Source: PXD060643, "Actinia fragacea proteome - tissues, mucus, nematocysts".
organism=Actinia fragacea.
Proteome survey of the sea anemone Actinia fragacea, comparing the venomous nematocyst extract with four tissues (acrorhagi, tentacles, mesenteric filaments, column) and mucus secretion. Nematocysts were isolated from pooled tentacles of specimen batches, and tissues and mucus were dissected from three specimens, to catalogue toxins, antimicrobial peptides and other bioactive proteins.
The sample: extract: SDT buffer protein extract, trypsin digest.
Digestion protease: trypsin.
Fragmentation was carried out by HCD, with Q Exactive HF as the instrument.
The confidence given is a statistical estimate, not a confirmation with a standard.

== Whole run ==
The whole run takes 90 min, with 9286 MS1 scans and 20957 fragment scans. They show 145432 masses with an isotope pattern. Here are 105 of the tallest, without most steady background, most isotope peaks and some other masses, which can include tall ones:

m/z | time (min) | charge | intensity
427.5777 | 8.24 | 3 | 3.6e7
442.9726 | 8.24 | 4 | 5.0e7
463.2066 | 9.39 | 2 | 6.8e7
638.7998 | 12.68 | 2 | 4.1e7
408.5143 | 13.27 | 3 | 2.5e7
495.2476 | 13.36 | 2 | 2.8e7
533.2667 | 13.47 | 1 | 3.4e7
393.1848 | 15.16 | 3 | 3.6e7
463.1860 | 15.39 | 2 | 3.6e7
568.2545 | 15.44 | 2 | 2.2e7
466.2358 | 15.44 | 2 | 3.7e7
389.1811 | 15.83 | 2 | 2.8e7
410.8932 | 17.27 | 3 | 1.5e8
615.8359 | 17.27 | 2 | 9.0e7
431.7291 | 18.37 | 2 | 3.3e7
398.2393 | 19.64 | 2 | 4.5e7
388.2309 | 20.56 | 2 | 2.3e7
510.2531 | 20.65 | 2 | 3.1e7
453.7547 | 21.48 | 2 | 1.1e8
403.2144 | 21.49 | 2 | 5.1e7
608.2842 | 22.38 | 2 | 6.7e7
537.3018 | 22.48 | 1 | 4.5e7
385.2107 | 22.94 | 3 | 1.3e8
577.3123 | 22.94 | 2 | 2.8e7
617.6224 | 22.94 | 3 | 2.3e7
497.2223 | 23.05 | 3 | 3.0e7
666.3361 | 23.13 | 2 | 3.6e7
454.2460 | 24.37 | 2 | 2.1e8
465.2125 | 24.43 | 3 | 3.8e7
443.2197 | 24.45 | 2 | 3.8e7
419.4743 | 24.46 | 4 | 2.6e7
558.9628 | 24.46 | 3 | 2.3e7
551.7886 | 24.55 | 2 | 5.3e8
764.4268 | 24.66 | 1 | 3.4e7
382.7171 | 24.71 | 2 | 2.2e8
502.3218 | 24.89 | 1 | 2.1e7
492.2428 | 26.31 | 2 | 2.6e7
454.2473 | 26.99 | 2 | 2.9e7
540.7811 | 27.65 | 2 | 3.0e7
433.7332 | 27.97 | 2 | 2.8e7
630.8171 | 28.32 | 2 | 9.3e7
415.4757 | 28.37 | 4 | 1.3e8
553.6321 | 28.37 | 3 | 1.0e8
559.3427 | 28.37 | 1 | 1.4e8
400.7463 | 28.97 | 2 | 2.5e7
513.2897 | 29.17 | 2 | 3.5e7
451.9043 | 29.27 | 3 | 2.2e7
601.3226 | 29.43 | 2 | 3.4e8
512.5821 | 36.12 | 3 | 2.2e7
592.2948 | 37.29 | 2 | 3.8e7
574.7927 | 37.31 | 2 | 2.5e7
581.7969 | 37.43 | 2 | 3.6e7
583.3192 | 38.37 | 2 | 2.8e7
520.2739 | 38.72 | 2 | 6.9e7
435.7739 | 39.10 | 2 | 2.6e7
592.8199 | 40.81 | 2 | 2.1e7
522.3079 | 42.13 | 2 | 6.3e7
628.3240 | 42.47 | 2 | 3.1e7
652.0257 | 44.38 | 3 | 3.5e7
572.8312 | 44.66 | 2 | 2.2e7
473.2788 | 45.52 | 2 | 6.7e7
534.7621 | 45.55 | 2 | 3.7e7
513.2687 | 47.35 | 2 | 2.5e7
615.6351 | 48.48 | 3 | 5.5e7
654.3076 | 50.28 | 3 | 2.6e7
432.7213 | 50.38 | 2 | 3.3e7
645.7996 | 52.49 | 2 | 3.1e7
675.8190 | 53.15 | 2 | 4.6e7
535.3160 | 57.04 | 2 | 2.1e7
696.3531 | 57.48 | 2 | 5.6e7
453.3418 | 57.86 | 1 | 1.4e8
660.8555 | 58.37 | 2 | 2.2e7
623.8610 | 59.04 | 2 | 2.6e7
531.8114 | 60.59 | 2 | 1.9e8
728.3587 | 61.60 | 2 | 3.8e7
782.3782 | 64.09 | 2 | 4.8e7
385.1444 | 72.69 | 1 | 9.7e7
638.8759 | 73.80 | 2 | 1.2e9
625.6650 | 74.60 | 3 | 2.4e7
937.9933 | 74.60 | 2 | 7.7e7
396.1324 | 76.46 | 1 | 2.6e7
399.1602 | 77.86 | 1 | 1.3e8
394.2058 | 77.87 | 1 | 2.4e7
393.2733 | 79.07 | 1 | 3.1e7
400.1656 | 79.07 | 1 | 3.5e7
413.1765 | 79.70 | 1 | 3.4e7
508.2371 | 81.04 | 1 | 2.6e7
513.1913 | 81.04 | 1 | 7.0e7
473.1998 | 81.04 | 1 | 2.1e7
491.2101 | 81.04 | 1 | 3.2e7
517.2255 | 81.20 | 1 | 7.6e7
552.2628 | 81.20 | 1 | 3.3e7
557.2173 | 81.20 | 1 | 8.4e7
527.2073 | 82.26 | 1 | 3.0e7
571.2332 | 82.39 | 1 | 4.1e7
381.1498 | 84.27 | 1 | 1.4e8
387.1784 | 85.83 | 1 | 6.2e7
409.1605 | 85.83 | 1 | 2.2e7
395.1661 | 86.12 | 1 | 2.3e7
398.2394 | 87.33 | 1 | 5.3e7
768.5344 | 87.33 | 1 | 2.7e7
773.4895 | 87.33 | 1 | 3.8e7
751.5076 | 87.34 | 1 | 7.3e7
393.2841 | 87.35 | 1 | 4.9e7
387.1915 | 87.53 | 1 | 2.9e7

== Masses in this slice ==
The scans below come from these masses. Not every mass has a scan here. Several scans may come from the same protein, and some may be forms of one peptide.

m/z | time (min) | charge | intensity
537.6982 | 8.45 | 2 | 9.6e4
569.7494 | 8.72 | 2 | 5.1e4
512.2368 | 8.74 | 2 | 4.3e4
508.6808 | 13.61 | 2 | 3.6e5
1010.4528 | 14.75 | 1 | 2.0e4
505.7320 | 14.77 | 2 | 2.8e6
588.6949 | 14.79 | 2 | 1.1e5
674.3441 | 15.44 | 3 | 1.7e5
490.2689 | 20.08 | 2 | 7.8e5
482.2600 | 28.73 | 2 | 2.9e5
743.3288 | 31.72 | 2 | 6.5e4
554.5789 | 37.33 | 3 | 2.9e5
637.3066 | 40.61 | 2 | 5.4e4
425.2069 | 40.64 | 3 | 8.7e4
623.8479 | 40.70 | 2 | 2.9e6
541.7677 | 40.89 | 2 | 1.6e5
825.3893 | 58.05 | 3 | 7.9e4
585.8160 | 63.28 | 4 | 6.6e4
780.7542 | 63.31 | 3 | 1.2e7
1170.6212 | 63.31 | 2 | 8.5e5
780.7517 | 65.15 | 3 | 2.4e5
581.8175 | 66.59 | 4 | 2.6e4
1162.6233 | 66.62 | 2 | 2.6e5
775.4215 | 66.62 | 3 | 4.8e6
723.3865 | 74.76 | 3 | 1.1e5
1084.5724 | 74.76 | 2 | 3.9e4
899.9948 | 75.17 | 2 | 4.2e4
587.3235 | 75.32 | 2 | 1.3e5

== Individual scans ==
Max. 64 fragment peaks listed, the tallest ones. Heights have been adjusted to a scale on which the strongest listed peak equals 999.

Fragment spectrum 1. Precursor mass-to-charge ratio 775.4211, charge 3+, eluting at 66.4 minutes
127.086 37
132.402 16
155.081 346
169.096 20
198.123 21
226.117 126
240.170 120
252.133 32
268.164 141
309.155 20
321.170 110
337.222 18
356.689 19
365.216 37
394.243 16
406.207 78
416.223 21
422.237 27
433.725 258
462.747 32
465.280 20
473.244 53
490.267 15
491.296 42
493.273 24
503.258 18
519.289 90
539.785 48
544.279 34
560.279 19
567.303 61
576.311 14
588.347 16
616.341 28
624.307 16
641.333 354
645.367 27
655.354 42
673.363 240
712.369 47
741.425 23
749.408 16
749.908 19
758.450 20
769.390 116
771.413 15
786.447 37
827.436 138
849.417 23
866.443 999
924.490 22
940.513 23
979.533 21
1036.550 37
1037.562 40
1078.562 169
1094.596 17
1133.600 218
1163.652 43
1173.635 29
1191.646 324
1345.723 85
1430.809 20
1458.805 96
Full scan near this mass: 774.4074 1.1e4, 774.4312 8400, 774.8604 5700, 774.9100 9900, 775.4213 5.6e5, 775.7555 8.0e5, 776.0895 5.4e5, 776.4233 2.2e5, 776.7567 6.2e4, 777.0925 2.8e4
Proposed peptide: GPPGPPGLPGPPGLPGLPGAPAGPSGR (confidence 98%)
Fragment assignments:
m/z 866.443: y10+
m/z 641.333: y7+
m/z 155.081: b2+
m/z 1191.646: b14+
m/z 433.725: y10++
m/z 673.363: b8+
m/z 1133.600: y13+
m/z 1078.562: b13+
m/z 268.164: internal-PGL
m/z 827.436: b10+
m/z 226.117: internal-PGA
m/z 769.390: y9+
m/z 321.170: y7++
m/z 1458.805: b17+
m/z 519.289: internal-PGPPGL
m/z 1345.723: b16+
m/z 406.207: b5+
m/z 567.303: y13++
m/z 473.244: y5+
m/z 712.369: y8+
m/z 1163.652: a14+
m/z 655.354: b8-H2O+
m/z 127.086: a2+
m/z 1036.550: y12+
m/z 365.216: internal-PPGL
m/z 544.279: y6+
m/z 252.133: b3+
m/z 1173.635: b14-H2O+
m/z 422.237: internal-PGLPG
m/z 645.367: a8+
m/z 493.273: internal-PGLPGA
m/z 849.417: y10-NH3+
m/z 924.490: b11+
m/z 416.223: y4+
m/z 979.533: y11+
m/z 1430.809: a17+
m/z 309.155: b4+
m/z 169.096: internal-AP
m/z 356.689: y8++
m/z 560.279: b7+
m/z 749.908: y17++ iso1
m/z 503.258: b6+
m/z 624.307: y7-NH3+
m/z 749.408: y17++
m/z 490.267: y11++

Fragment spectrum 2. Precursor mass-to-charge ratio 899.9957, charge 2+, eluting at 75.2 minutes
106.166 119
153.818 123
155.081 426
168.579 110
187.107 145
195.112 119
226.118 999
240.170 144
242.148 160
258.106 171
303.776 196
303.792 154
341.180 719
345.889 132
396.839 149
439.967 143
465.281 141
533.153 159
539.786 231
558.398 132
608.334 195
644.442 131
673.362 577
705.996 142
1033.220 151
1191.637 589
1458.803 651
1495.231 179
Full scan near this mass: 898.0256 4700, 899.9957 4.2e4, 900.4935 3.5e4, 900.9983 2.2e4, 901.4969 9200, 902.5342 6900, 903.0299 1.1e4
Compared with scan 1, this peptide measures about 525.26 Da lighter. The peaks in common include that scan's b2+, b8+, b14+ and b17+. Moved by the same mass: that scan's y8+ to 187.107 (y2+ here), y10+ to 341.180 (y4+ here), y13+ to 608.334 (y7+ here).
Proposed peptide: GPPGPPGLPGPPGLPGLPGAP (confidence 90%)
Fragment assignments:
m/z 226.118: y3-H2O+
m/z 341.180: y4+
m/z 1458.803: b17+
m/z 1191.637: b14+
m/z 673.362: b8+
m/z 155.081: b2+
m/z 608.334: y7+
m/z 187.107: y2+
m/z 195.112: internal-PP

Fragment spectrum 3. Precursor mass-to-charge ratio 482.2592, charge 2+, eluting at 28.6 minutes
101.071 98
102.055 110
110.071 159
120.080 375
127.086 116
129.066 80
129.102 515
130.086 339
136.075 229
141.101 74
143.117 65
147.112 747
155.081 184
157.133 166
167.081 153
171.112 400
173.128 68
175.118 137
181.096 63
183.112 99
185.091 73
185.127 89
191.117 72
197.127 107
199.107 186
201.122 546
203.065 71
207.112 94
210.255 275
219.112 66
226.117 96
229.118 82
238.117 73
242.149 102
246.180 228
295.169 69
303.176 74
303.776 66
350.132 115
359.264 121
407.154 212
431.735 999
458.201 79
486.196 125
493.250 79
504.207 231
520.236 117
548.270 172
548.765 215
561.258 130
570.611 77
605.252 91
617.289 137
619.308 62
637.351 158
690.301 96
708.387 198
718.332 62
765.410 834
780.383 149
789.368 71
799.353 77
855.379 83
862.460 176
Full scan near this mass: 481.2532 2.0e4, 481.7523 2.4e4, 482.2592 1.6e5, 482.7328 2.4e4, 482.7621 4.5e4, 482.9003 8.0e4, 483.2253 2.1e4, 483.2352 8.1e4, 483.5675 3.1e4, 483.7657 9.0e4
Proposed peptide: TPGAYDIVK (confidence 99%)
Fragment assignments:
m/z 431.735: y8++
m/z 765.410: y7+
m/z 147.112: y1+
m/z 201.122: internal-DI-CO
m/z 129.102: y1-H2O+
m/z 171.112: a2+
m/z 130.086: y1-NH3+
m/z 504.207: internal-PGAYD
m/z 136.075: immonium Y
m/z 246.180: y2+
m/z 407.154: internal-GAYD
m/z 708.387: y6+
m/z 199.107: b2+
m/z 155.081: internal-PG
m/z 862.460: y8+
m/z 637.351: y5+
m/z 617.289: internal-PGAYDI
m/z 359.264: y3+
m/z 127.086: internal-PG-CO
m/z 350.132: internal-AYD
m/z 101.071: internal-GA-CO
m/z 226.117: internal-PGA
m/z 605.252: b6+
m/z 229.118: internal-DI
m/z 129.066: internal-GA
m/z 238.117: b3-H2O+
m/z 181.096: b2-H2O+
m/z 718.332: b7+

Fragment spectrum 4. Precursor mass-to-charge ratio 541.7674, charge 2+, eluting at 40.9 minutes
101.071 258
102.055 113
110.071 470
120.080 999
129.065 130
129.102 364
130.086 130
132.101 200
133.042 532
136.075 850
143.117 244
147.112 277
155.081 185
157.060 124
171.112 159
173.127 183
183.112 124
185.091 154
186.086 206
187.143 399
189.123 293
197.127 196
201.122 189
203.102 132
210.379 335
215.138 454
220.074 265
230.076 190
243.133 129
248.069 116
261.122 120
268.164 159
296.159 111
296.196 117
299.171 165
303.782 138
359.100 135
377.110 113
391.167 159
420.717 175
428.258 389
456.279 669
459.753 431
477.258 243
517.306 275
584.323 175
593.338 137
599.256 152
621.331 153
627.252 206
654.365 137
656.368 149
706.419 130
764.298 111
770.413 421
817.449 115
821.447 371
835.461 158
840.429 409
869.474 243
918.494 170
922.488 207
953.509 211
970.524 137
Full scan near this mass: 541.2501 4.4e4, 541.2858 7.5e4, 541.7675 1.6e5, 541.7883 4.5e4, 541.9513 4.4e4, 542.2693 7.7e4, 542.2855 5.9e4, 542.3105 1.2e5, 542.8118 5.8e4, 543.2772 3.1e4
Proposed peptide: C(cam)SELHPGLGL (confidence 99%)
Fragment assignments:
m/z 456.279: y5+
m/z 133.042: a1+
m/z 110.071: immonium H
m/z 189.123: y2+
m/z 220.074: a2+
m/z 922.488: y9+
m/z 627.252: b5+
m/z 132.101: y1+
m/z 268.164: internal-PGL
m/z 391.167: b7++
m/z 171.112: y2-H2O+
m/z 835.461: y8+
m/z 599.256: a5+
m/z 593.338: y6+
m/z 359.100: b3-H2O+
m/z 706.419: y7+
m/z 248.069: b2+
m/z 817.449: y8-H2O+
m/z 102.055: immonium E
m/z 377.110: b3+

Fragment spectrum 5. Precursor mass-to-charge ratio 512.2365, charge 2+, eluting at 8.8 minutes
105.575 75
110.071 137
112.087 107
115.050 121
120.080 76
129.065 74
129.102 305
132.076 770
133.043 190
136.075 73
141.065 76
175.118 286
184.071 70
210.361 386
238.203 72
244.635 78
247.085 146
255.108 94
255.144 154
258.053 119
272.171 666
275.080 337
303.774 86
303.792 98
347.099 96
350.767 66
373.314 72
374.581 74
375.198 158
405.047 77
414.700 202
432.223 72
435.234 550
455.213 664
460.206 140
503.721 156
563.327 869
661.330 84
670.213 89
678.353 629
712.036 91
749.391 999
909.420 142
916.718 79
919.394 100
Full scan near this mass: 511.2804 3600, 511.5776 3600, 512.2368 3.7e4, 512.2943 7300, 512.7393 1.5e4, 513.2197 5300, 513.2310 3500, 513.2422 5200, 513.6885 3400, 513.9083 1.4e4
Proposed peptide: NC(cam)ADKYPR (confidence 99%)
Fragment assignments:
m/z 749.391: y6+
m/z 563.327: y4+
m/z 272.171: y2+
m/z 455.213: y7++
m/z 678.353: y5+
m/z 435.234: y3+
m/z 275.080: b2+
m/z 175.118: y1+
m/z 133.043: immonium C(cam)
m/z 375.198: y6++
m/z 503.721: prec-NH3++
m/z 255.144: y2-NH3+
m/z 247.085: a2+
m/z 909.420: y7+
m/z 258.053: b2-NH3+
m/z 112.087: immonium R-NH3
m/z 347.099: internal-C(cam)AD
m/z 661.330: y5-NH3+
m/z 136.075: immonium Y

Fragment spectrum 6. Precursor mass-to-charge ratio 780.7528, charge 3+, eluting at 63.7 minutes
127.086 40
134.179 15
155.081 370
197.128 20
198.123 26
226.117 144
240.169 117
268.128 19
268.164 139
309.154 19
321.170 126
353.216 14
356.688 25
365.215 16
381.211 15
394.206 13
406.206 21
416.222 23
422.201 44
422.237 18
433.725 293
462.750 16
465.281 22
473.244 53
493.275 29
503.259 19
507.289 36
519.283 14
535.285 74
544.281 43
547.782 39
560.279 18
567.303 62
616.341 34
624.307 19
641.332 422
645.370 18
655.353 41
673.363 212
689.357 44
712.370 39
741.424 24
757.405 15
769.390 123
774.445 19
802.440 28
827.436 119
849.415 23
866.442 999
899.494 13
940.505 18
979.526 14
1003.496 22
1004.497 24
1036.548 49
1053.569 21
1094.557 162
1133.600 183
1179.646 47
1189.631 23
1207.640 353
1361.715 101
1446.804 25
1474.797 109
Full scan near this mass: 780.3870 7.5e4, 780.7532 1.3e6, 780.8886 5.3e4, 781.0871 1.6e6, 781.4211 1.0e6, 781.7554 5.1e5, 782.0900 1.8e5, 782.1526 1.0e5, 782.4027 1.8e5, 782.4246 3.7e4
Against scan 1, the neutral mass is about 16.00 Da heavier. Recurring here: that scan's y8++, y9+, y10+, y10++, y11+, y12+, y13+ and y13++. Shifted by that mass, divided by the ion's charge: that scan's b13+ to 1094.557, b14+ to 1207.640, b16+ to 1361.715, b17+ to 1474.797, y17++ to 757.405.
Proposed peptide: GPPGPPGLPGPP(ox)GLPGLPGAPAGPSGR (confidence 70%)
Fragment assignments:
m/z 866.442: y10+
m/z 641.332: y7+
m/z 155.081: b2+
m/z 1207.640: b14+
m/z 433.725: y10++
m/z 673.363: b8+
m/z 1133.600: y13+
m/z 1094.557: b13+
m/z 226.117: internal-PGA
m/z 268.164: internal-PGL
m/z 321.170: y7++
m/z 769.390: y9+
m/z 827.436: b10+
m/z 1474.797: b17+
m/z 1361.715: b16+
m/z 535.285: internal-PGPP(ox)GL
m/z 567.303: y13++
m/z 473.244: y5+
m/z 1036.548: y12+
m/z 1179.646: a14+
m/z 422.201: internal-PGPP(ox)G
m/z 544.281: y6+
m/z 655.353: b8-H2O+
m/z 127.086: a2+
m/z 712.370: y8+
m/z 493.275: internal-PGLPGA
m/z 1446.804: a17+
m/z 356.688: y8++
m/z 416.222: y4+
m/z 1189.631: b14-H2O+
m/z 849.415: y10-NH3+
m/z 406.206: b5+
m/z 268.128: internal-GPP(ox)
m/z 503.259: b6+
m/z 624.307: y7-NH3+
m/z 309.154: b4+
m/z 645.370: a8+
m/z 560.279: b7+
m/z 422.237: internal-PGLPG
m/z 365.215: internal-PPGL
m/z 757.405: y17++
m/z 381.211: internal-PP(ox)GL
m/z 979.526: y11+
m/z 394.206: internal-PGAPA

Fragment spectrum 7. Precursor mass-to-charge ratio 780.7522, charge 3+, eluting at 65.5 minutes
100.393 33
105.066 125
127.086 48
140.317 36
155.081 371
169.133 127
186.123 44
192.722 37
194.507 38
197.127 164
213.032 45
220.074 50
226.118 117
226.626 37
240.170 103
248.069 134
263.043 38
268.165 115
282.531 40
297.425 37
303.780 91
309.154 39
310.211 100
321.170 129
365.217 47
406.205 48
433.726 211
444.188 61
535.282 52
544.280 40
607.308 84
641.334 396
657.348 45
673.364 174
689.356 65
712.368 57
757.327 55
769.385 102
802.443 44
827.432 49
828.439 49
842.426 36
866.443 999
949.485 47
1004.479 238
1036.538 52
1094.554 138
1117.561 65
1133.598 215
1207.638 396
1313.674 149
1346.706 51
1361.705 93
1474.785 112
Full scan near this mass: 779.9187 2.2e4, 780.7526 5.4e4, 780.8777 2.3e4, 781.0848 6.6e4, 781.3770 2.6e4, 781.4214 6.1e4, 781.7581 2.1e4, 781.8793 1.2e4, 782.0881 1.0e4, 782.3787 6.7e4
Compared with scan 1, this peptide measures about 15.99 Da heavier. The peaks in common include scan 1's y7+, y7++, y8+, y9+, y10+, y10++, y12+ and y13+. Shifted by that mass: scan 1's b13+ to 1094.554, b14+ to 1207.638, b16+ to 1361.705, b17+ to 1474.785.
Proposed peptide: GPPGPPGLPGPP(ox)GLPGLPGAPAGPSGR (confidence 60%); else GPPGPPGLP(ox)GPPGLPGLPGAPAGPSGR (confidence 5%)
Fragment assignments (best match):
m/z 866.443: y10+
m/z 641.334: y7+
m/z 1207.638: b14+
m/z 155.081: b2+
m/z 1133.598: y13+
m/z 433.726: y10++
m/z 673.364: b8+
m/z 1094.554: b13+
m/z 321.170: y7++
m/z 226.118: internal-PGA
m/z 268.165: internal-PGL
m/z 1474.785: b17+
m/z 769.385: y9+
m/z 1361.705: b16+
m/z 712.368: y8+
m/z 1036.538: y12+
m/z 535.282: internal-PGPP(ox)GL
m/z 828.439: b10+ iso1
m/z 827.432: b10+
m/z 127.086: a2+
m/z 406.205: b5+
m/z 365.217: internal-PPGL
m/z 544.280: y6+
m/z 309.154: b4+

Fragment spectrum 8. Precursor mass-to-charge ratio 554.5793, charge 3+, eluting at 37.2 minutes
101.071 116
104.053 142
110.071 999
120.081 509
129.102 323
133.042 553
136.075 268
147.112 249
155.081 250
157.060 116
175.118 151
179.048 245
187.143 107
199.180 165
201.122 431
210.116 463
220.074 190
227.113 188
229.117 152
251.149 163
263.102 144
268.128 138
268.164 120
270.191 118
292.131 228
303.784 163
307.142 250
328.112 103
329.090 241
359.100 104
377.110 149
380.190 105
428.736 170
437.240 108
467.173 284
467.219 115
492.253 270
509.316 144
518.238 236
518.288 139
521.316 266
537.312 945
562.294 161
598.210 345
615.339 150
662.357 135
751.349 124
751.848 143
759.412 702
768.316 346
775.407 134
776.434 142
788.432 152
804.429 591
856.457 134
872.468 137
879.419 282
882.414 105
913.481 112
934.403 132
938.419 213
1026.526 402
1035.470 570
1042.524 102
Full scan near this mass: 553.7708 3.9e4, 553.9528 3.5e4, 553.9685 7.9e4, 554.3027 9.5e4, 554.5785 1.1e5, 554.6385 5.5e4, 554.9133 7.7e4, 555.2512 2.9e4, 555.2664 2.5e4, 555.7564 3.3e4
Against scan 4, the neutral mass is about 579.20 Da heavier. Recurring here: that scan's b3+. Moved by the same mass: that scan's y2+ to 768.316 (y6+ here), y5+ to 1035.470 (y9+ here).
Proposed peptide: C(cam)SELHPGLGLMC(cam)C(cam)K (confidence 99%)
Fragment assignments:
m/z 110.071: immonium H
m/z 1035.470: y9+
m/z 133.042: a1+
m/z 768.316: y6+
m/z 598.210: y4+
m/z 129.102: y1-H2O+
m/z 467.173: y3+
m/z 307.142: y2+
m/z 147.112: y1+
m/z 518.238: y9++
m/z 938.419: y8+
m/z 220.074: a2+
m/z 377.110: b3+
m/z 751.848: y13++ iso1
m/z 104.053: immonium M
m/z 751.349: y13++
m/z 268.164: internal-PGL
m/z 467.219: b9-H2O++
m/z 380.190: internal-ELH
m/z 359.100: b3-H2O+

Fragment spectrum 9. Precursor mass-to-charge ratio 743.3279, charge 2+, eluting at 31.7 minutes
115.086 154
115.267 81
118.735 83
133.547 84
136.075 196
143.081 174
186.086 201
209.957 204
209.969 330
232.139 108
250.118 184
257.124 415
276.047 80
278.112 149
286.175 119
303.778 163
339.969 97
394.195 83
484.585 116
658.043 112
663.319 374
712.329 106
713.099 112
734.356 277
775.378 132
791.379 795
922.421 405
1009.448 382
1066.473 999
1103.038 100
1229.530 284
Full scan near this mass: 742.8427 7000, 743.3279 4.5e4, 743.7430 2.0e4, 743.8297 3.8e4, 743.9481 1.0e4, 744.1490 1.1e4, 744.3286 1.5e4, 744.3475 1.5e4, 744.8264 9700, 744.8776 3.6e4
Proposed peptide: AANYGSMGASAC(cam)LGR (confidence 99%)
Fragment assignments:
m/z 1066.473: y11+
m/z 791.379: y8+
m/z 257.124: b3+
m/z 922.421: y9+
m/z 1009.448: y10+
m/z 663.319: y6+
m/z 1229.530: y12+
m/z 734.356: y7+
m/z 186.086: internal-AN
m/z 136.075: immonium Y
m/z 250.118: internal-NY-CO
m/z 143.081: b2+
m/z 115.086: a2+
m/z 278.112: internal-NY
m/z 232.139: y2+

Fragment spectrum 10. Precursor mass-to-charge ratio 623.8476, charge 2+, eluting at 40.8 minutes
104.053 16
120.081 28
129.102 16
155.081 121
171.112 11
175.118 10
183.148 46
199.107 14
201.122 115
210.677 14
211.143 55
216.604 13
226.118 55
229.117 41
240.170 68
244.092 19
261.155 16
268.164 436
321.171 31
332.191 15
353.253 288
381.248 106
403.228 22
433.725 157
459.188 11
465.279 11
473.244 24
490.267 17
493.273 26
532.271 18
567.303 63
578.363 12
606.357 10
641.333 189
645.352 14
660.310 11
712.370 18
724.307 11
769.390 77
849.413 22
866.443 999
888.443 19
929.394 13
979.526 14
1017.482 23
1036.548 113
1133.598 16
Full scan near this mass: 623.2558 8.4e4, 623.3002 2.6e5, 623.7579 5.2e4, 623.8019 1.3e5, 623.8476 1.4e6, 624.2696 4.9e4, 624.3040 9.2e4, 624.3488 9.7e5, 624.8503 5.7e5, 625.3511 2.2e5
Against scan 1, the neutral mass is about 1077.56 Da lighter. The peaks in common include that scan's y9+, y10+, y10++, y11+, y11++, y12+, y13+ and y13++. Shifted by that mass: that scan's b16+ to 268.164 (b3+ here), b17+ to 381.248 (b4+ here).
Proposed peptide: LPGLPGAPAGPSGR (confidence 99%)
Fragment assignments:
m/z 866.443: y10+
m/z 268.164: b3+
m/z 353.253: a4+
m/z 641.333: y7+
m/z 433.725: y10++
m/z 155.081: internal-PG
m/z 1036.548: y12+
m/z 381.248: b4+
m/z 769.390: y9+
m/z 240.170: a3+
m/z 567.303: y13++
m/z 211.143: b2+
m/z 226.118: internal-PGA
m/z 183.148: a2+
m/z 321.171: y7++
m/z 493.273: internal-PGLPGA
m/z 473.244: y5+
m/z 849.413: y10-NH3+
m/z 712.370: y8+
m/z 490.267: y11++
m/z 1133.598: y13+
m/z 979.526: y11+
m/z 578.363: a7+
m/z 171.112: internal-GL
m/z 175.118: y1+
m/z 606.357: b7+

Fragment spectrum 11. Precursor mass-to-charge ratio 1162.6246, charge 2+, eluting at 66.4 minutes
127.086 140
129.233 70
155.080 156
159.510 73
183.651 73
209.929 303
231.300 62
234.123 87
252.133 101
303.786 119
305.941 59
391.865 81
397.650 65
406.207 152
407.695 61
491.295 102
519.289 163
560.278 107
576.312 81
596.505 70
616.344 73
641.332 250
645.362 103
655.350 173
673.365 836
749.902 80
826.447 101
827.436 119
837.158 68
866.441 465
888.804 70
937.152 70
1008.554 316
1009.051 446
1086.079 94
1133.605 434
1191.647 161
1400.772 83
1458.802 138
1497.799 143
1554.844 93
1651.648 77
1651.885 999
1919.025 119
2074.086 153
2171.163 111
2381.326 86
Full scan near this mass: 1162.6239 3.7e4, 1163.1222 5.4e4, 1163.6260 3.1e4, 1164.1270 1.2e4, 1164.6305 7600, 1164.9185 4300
The same neutral mass as scan 1, in a different charge state and at about the same time. Recurring here: scan 1's b7+, b8+, b10+, b14+, b17+, y7+, y10+ and y13+.
Proposed peptide: GPPGPPGLPGPPGLPGLPGAPAGPSGR (confidence 90%)
Fragment assignments:
m/z 1651.885: y19+
m/z 673.365: b8+
m/z 866.441: y10+
m/z 1009.051: y23++ iso1
m/z 1133.605: y13+
m/z 1008.554: y23++
m/z 641.332: y7+
m/z 655.350: b8-H2O+
m/z 519.289: internal-PGPPGL
m/z 1191.647: b14+
m/z 155.080: b2+
m/z 406.207: b5+
m/z 1497.799: y17+
m/z 127.086: a2+
m/z 1458.802: b17+
m/z 1919.025: y22+
m/z 827.436: b10+
m/z 560.278: b7+
m/z 252.133: b3+
m/z 826.447: y19++
m/z 1554.844: y18+
m/z 234.123: b3-H2O+
m/z 1400.772: y16+

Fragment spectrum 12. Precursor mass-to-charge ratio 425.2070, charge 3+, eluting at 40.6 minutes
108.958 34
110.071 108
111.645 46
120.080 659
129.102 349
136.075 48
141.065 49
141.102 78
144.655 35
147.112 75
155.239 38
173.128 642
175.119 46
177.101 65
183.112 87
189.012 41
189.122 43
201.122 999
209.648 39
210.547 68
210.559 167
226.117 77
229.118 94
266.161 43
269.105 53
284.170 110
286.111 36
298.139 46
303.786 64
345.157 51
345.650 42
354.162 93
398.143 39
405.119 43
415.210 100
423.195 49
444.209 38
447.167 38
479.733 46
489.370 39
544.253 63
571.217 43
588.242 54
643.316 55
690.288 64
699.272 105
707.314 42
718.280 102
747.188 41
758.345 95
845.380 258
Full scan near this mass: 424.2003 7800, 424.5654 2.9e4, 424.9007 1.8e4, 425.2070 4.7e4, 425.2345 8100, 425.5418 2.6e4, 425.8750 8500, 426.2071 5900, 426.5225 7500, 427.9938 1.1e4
Proposed peptide: DLSLSDVEMHK (confidence 99%)
Fragment assignments:
m/z 201.122: a2+
m/z 129.102: y1-H2O+
m/z 845.380: y7+
m/z 284.170: y2+
m/z 110.071: immonium H
m/z 415.210: y3+
m/z 758.345: y6+
m/z 229.118: b2+
m/z 147.112: y1+
m/z 544.253: y4+
m/z 643.316: y5+
m/z 423.195: y7++
m/z 479.733: y8++
m/z 298.139: b3-H2O+
m/z 266.161: y2-H2O+

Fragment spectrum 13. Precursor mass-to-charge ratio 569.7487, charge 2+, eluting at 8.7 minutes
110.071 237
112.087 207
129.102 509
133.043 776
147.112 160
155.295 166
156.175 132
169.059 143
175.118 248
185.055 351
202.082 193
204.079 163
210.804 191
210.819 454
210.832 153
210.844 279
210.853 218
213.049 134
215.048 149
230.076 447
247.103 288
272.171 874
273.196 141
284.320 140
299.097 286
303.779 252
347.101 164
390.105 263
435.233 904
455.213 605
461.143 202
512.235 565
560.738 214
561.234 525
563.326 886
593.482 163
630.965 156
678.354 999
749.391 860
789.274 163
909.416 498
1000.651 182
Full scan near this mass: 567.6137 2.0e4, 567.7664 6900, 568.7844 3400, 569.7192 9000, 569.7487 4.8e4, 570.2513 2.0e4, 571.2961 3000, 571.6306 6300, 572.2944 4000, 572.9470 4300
Against scan 5, the neutral mass is about 115.02 Da heavier. The two peak together, so the shorter may have broken off the longer in the ion source. The peaks in common include that scan's y1+, y2+, y3+, y4+, y5+, y6+, y7+ and y7++. Moved by the same mass: that scan's b2+ to 390.105 (b3+ here).
Proposed peptide: DNC(cam)ADKYPR (confidence 99%)
Fragment assignments:
m/z 678.354: y5+
m/z 435.233: y3+
m/z 563.326: y4+
m/z 272.171: y2+
m/z 749.391: y6+
m/z 133.043: immonium C(cam)
m/z 455.213: y7++
m/z 512.235: y8++
m/z 561.234: prec-NH3++
m/z 909.416: y7+
m/z 230.076: b2+
m/z 390.105: b3+
m/z 175.118: y1+
m/z 560.738: prec-H2O++
m/z 112.087: immonium R-NH3
m/z 461.143: b4+
m/z 202.082: a2+
m/z 347.101: internal-C(cam)AD
m/z 213.049: b2-NH3+

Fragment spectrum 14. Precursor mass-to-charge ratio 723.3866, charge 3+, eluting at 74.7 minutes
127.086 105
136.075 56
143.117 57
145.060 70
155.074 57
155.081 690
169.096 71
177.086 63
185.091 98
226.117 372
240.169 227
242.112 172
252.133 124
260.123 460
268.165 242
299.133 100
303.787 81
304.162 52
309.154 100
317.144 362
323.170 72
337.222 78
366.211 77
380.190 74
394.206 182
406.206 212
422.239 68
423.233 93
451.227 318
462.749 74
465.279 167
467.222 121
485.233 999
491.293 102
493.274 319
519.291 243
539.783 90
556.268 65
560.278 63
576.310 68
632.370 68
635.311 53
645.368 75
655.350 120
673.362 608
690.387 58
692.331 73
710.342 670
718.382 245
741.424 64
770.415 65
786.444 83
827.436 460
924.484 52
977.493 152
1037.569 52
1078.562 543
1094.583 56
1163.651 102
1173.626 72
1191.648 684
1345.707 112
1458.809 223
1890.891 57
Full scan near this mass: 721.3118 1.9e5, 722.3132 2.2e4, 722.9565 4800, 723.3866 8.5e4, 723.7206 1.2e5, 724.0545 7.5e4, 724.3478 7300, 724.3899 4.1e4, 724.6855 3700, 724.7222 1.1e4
Against scan 11, the neutral mass is about 156.10 Da lighter. Recurring here: that scan's b2+, b3+, b5+, b7+, b8+, b10+, b14+ and b17+. Shifted by that mass: that scan's y7+ to 485.233 (y6+ here), y10+ to 710.342 (y9+ here), y13+ to 977.493 (y12+ here).
Proposed peptide: GPPGPPGLPGPPGLPGLPGAPAGPSG (confidence 99%)
Fragment assignments:
m/z 485.233: y6+
m/z 155.081: b2+
m/z 1191.648: b14+
m/z 710.342: y9+
m/z 673.362: b8+
m/z 1078.562: b13+
m/z 260.123: y3+
m/z 827.436: b10+
m/z 226.117: internal-PGA
m/z 317.144: y4+
m/z 493.274: internal-PGLPGA
m/z 451.227: internal-PGAPAG
m/z 519.291: internal-PGPPGL
m/z 268.165: internal-PGL
m/z 1458.809: b17+
m/z 406.206: b5+
m/z 394.206: internal-PGAPA
m/z 242.112: y3-H2O+
m/z 977.493: y12+
m/z 252.133: b3+
m/z 467.222: y6-H2O+
m/z 655.350: b8-H2O+
m/z 1345.707: b16+
m/z 127.086: a2+
m/z 1163.651: a14+
m/z 309.154: b4+
m/z 299.133: y4-H2O+
m/z 185.091: internal-PS
m/z 645.368: a8+
m/z 692.331: y9-H2O+
m/z 323.170: internal-PGAP
m/z 1173.626: b14-H2O+
m/z 169.096: internal-AP
m/z 145.060: y2-H2O+
m/z 422.239: internal-PGLPG
m/z 556.268: y7+
m/z 770.415: b9+
m/z 560.278: b7+
m/z 924.484: b11+

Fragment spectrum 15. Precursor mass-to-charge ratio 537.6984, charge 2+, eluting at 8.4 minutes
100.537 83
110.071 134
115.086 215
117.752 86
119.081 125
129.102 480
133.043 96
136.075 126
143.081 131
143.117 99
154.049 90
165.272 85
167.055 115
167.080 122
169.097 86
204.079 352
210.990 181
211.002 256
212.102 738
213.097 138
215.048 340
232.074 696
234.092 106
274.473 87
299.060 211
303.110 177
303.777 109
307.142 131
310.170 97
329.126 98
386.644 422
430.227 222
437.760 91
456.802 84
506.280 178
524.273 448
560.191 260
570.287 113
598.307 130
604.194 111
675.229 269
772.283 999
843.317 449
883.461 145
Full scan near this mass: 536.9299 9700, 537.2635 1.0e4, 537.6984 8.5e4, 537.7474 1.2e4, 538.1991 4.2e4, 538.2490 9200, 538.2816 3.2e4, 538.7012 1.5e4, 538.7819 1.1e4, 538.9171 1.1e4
Proposed peptide: AC(cam)APAC(cam)C(cam)AHG (confidence 99%)
Fragment assignments:
m/z 772.283: y7+
m/z 232.074: b2+
m/z 843.317: y8+
m/z 386.644: y7++
m/z 204.079: a2+
m/z 675.229: y6+
m/z 560.191: internal-PAC(cam)C(cam)A
m/z 303.110: b3+
m/z 213.097: y2+
m/z 110.071: immonium H
m/z 604.194: y5+
m/z 329.126: internal-C(cam)AP
m/z 133.043: immonium C(cam)

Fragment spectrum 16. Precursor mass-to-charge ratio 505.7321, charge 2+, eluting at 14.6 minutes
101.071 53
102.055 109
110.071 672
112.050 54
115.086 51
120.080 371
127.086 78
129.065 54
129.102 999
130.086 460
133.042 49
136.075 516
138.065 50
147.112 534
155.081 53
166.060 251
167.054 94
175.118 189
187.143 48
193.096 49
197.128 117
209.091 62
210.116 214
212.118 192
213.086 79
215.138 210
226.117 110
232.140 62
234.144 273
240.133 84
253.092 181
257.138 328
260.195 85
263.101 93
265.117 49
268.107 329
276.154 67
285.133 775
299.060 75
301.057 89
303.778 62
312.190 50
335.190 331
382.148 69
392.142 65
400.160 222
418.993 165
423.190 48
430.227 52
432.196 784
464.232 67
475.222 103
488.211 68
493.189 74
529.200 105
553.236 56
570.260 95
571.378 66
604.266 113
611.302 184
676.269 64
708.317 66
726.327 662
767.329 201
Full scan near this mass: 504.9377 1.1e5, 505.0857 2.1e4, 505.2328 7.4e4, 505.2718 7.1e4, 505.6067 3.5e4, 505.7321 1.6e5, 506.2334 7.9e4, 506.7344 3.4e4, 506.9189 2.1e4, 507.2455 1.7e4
Proposed peptide: FHDETAYK (confidence 85%)
Fragment assignments:
m/z 129.102: y1-H2O+
m/z 432.196: y7++
m/z 285.133: b2+
m/z 110.071: immonium H
m/z 726.327: y6+
m/z 147.112: y1+
m/z 136.075: immonium Y
m/z 130.086: y1-NH3+
m/z 120.080: immonium F
m/z 257.138: a2+
m/z 400.160: b3+
m/z 611.302: y5+
m/z 253.092: internal-HD
m/z 102.055: immonium E
m/z 529.200: b4+
m/z 382.148: b3-H2O+
m/z 708.317: y6-H2O+
m/z 423.190: y7-H2O++

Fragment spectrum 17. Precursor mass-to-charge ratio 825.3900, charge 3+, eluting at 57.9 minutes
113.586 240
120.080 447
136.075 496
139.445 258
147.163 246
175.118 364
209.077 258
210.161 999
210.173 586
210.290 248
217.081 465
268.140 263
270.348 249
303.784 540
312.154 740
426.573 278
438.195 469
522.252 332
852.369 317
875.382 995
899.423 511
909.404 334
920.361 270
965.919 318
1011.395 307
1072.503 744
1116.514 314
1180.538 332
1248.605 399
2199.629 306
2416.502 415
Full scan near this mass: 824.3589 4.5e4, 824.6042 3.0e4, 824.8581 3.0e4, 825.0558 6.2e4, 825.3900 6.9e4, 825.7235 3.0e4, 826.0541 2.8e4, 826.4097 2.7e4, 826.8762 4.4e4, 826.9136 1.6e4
Proposed peptide: no confident match

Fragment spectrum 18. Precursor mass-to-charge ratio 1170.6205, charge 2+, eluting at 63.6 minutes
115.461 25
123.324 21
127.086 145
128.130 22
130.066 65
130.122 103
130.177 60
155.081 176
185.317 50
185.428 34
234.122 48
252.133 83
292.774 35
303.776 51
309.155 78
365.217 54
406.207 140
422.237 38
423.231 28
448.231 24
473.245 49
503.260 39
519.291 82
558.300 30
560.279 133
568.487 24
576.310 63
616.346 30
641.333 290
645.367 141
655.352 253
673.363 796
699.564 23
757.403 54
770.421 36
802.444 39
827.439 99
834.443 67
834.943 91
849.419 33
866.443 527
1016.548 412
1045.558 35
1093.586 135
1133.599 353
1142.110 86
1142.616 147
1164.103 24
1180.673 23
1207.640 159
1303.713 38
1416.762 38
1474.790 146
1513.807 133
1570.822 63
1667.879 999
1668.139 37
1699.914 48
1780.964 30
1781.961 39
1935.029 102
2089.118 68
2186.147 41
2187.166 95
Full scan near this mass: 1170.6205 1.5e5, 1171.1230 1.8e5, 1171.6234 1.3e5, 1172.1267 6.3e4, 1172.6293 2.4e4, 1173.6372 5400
Relative to scan 1, this peptide measures about 15.98 Da heavier. Recurring here: that scan's b6+, b7+, b8+, b10+, y5+, y7+, y10+ and y13+. Moved by the same mass, divided by the ion's charge: scan 1's b14+ to 1207.640, b17+ to 1474.790, y17++ to 757.403.
Proposed peptide: GPPGPPGLPGPP(ox)GLPGLPGAPAGPSGR (confidence 90%)
Fragment assignments:
m/z 1667.879: y19+
m/z 673.363: b8+
m/z 866.443: y10+
m/z 1016.548: y23++
m/z 1133.599: y13+
m/z 641.333: y7+
m/z 655.352: b8-H2O+
m/z 155.081: b2+
m/z 1207.640: b14+
m/z 1142.616: y26++ iso1
m/z 1474.790: b17+
m/z 127.086: a2+
m/z 645.367: a8+
m/z 406.207: b5+
m/z 1093.586: y25++
m/z 560.279: b7+
m/z 1513.807: y17+
m/z 1935.029: y22+
m/z 827.439: b10+
m/z 2187.166: y25+ iso1
m/z 834.943: y19++ iso1
m/z 1142.110: y26++
m/z 252.133: b3+
m/z 519.291: internal-PGPPGL
m/z 309.155: b4+
m/z 2089.118: y24+
m/z 834.443: y19++
m/z 1570.822: y18+
m/z 365.217: internal-PPGL
m/z 757.403: y17++
m/z 473.245: y5+
m/z 1699.914: b20+
m/z 234.122: b3-H2O+
m/z 2186.147: y25+
m/z 503.260: b6+
m/z 1781.961: y20+ iso1
m/z 1303.713: y15+
m/z 1416.762: y16+
m/z 422.237: internal-PGLPG
m/z 770.421: b9+
m/z 849.419: y10-NH3+
m/z 1780.964: y20+
m/z 558.300: y13-H2O++

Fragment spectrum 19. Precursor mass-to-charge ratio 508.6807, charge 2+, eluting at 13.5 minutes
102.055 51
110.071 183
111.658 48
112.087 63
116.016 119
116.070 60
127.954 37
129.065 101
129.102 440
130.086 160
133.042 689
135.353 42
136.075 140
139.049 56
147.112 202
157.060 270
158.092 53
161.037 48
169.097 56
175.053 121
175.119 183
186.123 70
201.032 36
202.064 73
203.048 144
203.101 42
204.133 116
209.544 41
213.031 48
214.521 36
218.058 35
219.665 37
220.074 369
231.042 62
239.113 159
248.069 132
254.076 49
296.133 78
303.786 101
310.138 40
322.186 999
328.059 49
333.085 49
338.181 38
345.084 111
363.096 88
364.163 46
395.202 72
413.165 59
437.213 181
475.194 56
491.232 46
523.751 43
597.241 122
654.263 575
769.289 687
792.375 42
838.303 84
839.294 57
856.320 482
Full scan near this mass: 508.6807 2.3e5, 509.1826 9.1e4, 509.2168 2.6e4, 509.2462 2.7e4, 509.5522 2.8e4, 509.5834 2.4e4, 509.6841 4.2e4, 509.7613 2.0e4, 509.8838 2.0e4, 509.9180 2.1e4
Proposed peptide: C(cam)SDGC(cam)DFR (confidence 99%)
Fragment assignments:
m/z 322.186: y2+
m/z 133.042: a1+
m/z 769.289: y6+
m/z 654.263: y5+
m/z 856.320: y7+
m/z 220.074: a2+
m/z 175.119: y1+
m/z 437.213: y3+
m/z 248.069: b2+
m/z 597.241: y4+
m/z 345.084: b3-H2O+
m/z 363.096: b3+
m/z 838.303: y7-H2O+
m/z 112.087: immonium R-NH3
m/z 839.294: y7-NH3+
m/z 158.092: y1-NH3+
m/z 333.085: internal-DGC(cam)
m/z 218.058: internal-GC(cam)

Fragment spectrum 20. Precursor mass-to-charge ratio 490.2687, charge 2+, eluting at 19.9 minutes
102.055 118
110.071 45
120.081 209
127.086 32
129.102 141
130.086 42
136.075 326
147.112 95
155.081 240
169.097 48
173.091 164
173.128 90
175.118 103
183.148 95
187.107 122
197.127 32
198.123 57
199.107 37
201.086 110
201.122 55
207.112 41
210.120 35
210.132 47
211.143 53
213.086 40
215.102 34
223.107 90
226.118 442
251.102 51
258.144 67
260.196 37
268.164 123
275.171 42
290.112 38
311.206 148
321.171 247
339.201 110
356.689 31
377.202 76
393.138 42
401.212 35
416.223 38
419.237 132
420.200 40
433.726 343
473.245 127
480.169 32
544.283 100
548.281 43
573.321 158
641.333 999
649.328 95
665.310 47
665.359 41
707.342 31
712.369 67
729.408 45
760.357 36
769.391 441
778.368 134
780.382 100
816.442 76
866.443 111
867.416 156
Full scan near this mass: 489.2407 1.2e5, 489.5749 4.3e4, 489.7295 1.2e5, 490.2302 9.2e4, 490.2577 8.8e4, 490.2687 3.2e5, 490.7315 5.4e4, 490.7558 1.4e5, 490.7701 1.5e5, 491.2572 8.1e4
Compared with scan 10, this peptide measures about 267.16 Da lighter. Recurring here: that scan's y1+, y5+, y7+, y7++, y8+, y9+, y10+ and y10++. Shifted by that mass, divided by the ion's charge: that scan's b7+ to 339.201 (b4+ here), y11++ to 356.689 (y8++ here).
Proposed peptide: LPGAPAGPSGR (confidence 99%)
Fragment assignments:
m/z 641.333: y7+
m/z 226.118: internal-PGA
m/z 769.391: y9+
m/z 433.726: y10++
m/z 321.171: y7++
m/z 155.081: internal-PG
m/z 311.206: a4+
m/z 473.245: y5+
m/z 268.164: b3+
m/z 866.443: y10+
m/z 339.201: b4+
m/z 175.118: y1+
m/z 544.283: y6+
m/z 183.148: a2+
m/z 712.369: y8+
m/z 211.143: b2+
m/z 169.097: internal-AP
m/z 416.223: y4+
m/z 127.086: internal-PG-CO
m/z 356.689: y8++

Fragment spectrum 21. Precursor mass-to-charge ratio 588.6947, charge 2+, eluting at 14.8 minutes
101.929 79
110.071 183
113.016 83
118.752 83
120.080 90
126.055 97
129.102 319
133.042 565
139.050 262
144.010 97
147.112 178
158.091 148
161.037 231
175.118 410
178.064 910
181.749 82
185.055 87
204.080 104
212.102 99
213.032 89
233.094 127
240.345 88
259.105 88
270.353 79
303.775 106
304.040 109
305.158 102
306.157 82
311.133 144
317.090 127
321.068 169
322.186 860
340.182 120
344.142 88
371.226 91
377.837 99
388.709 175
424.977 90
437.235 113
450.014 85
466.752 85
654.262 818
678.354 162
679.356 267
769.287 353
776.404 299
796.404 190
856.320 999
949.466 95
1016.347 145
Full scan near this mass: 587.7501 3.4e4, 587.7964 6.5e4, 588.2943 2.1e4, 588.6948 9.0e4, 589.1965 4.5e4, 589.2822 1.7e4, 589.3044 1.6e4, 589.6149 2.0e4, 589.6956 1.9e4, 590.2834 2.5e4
Compared with scan 19, this peptide measures about 160.03 Da heavier. Recurring here: that scan's y1+, y2+, y5+, y6+ and y7+.
Proposed peptide: C(cam)C(cam)SDGC(cam)DFR (confidence 99%)
Fragment assignments:
m/z 856.320: y7+
m/z 322.186: y2+
m/z 654.262: y5+
m/z 133.042: a1+
m/z 175.118: y1+
m/z 769.287: y6+
m/z 321.068: b2+
m/z 158.091: y1-NH3+
m/z 1016.347: y8+
m/z 305.158: y2-NH3+
m/z 120.080: immonium F

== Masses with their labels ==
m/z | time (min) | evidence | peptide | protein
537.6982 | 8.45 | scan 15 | AC(cam)APAC(cam)C(cam)AHG | Collagen alpha-1(IX) chain-like (A0A6P8I6A9)
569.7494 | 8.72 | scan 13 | DNC(cam)ADKYPR | Uncharacterized protein LOC116306328 (A0A6P8IYH9)
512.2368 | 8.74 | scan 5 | NC(cam)ADKYPR | Uncharacterized protein LOC116306328 (A0A6P8IYH9)
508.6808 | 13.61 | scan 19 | C(cam)SDGC(cam)DFR | Uncharacterized protein LOC116308182 (A0A6P8J442)
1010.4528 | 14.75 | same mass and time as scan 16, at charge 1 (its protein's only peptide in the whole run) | FHDETAYK | Stabilizer of axonemal microtubules 1-like (A0A6P8I6I3) (rests on one peptide)
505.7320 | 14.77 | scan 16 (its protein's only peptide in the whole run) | FHDETAYK | Stabilizer of axonemal microtubules 1-like (A0A6P8I6I3) (rests on one peptide)
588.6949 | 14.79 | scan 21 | C(cam)C(cam)SDGC(cam)DFR | Uncharacterized protein LOC116308182 (A0A6P8J442)
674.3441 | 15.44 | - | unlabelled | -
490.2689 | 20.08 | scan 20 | LPGAPAGPSGR | Collagen alpha-1(IX) chain-like (A0A6P8I6A9)
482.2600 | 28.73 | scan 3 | TPGAYDIVK | Uncharacterized protein LOC116295440 (A0A6P8HRU5)
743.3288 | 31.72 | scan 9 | AANYGSMGASAC(cam)LGR | Uncharacterized protein LOC116295440 (A0A6P8HRU5)
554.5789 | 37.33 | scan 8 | C(cam)SELHPGLGLMC(cam)C(cam)K | Uncharacterized protein LOC116308182 (A0A6P8J442)
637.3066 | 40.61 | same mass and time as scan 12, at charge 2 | DLSLSDVEMHK | a variant or close relative of Uncharacterized protein LOC116292849 (A0A6P8HTP1)
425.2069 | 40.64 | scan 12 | DLSLSDVEMHK | a variant or close relative of Uncharacterized protein LOC116292849 (A0A6P8HTP1)
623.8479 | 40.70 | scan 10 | LPGLPGAPAGPSGR | Collagen alpha-1(IX) chain-like (A0A6P8I6A9)
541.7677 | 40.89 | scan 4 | C(cam)SELHPGLGL | Uncharacterized protein LOC116308182 (A0A6P8J442)
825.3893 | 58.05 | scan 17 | unlabelled | -
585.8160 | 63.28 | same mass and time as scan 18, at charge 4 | GPPGPPGLPGPP(ox)GLPGLPGAPAGPSGR | Collagen alpha-1(IX) chain-like (A0A6P8I6A9)
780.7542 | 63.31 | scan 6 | GPPGPPGLPGPP(ox)GLPGLPGAPAGPSGR (uncertain) | Collagen alpha-1(IX) chain-like (A0A6P8I6A9), if the peptide is right
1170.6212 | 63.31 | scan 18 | GPPGPPGLPGPP(ox)GLPGLPGAPAGPSGR | Collagen alpha-1(IX) chain-like (A0A6P8I6A9)
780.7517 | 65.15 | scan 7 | GPPGPPGLPGPP(ox)GLPGLPGAPAGPSGR (uncertain) | Collagen alpha-1(IX) chain-like (A0A6P8I6A9), if the peptide is right
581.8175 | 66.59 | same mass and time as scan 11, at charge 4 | GPPGPPGLPGPPGLPGLPGAPAGPSGR | Collagen alpha-1(IX) chain-like (A0A6P8I6A9)
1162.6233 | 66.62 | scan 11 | GPPGPPGLPGPPGLPGLPGAPAGPSGR | Collagen alpha-1(IX) chain-like (A0A6P8I6A9)
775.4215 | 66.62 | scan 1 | GPPGPPGLPGPPGLPGLPGAPAGPSGR | Collagen alpha-1(IX) chain-like (A0A6P8I6A9)
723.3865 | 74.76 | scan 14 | GPPGPPGLPGPPGLPGLPGAPAGPSG | Collagen alpha-1(IX) chain-like (A0A6P8I6A9)
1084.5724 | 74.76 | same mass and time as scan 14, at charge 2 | GPPGPPGLPGPPGLPGLPGAPAGPSG | Collagen alpha-1(IX) chain-like (A0A6P8I6A9)
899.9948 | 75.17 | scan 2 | GPPGPPGLPGPPGLPGLPGAP | Collagen alpha-1(IX) chain-like (A0A6P8I6A9)
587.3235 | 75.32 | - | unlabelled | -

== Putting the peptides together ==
- Scans 1, 2, 10, 11, 14, 15, 18 and 20: 6 peptides of Collagen alpha-1(IX) chain-like (LOC116296641, A0A6P8I6A9, Actinia tenebrosa). These scans cover residues 99-125 and 179-188 of its 431 residues. Scans 6 and 7 may belong here too.
- Scans 3 and 9: 2 peptides of Uncharacterized protein LOC116295440 (LOC116295440, A0A6P8HRU5, Actinia tenebrosa). These scans cover residues 983-997 and 1008-1016 of its 1272 residues.
- Scans 4, 8, 19 and 21: 4 peptides of Uncharacterized protein LOC116308182 (LOC116308182, A0A6P8J442, Actinia tenebrosa). These scans cover residues 137-145, 304-313 and 495-508 of its 597 residues.
- Scans 5 and 13: 2 peptides of Uncharacterized protein LOC116306328 (LOC116306328, A0A6P8IYH9, Actinia tenebrosa). These scans cover residues 26-34 of its 103 residues.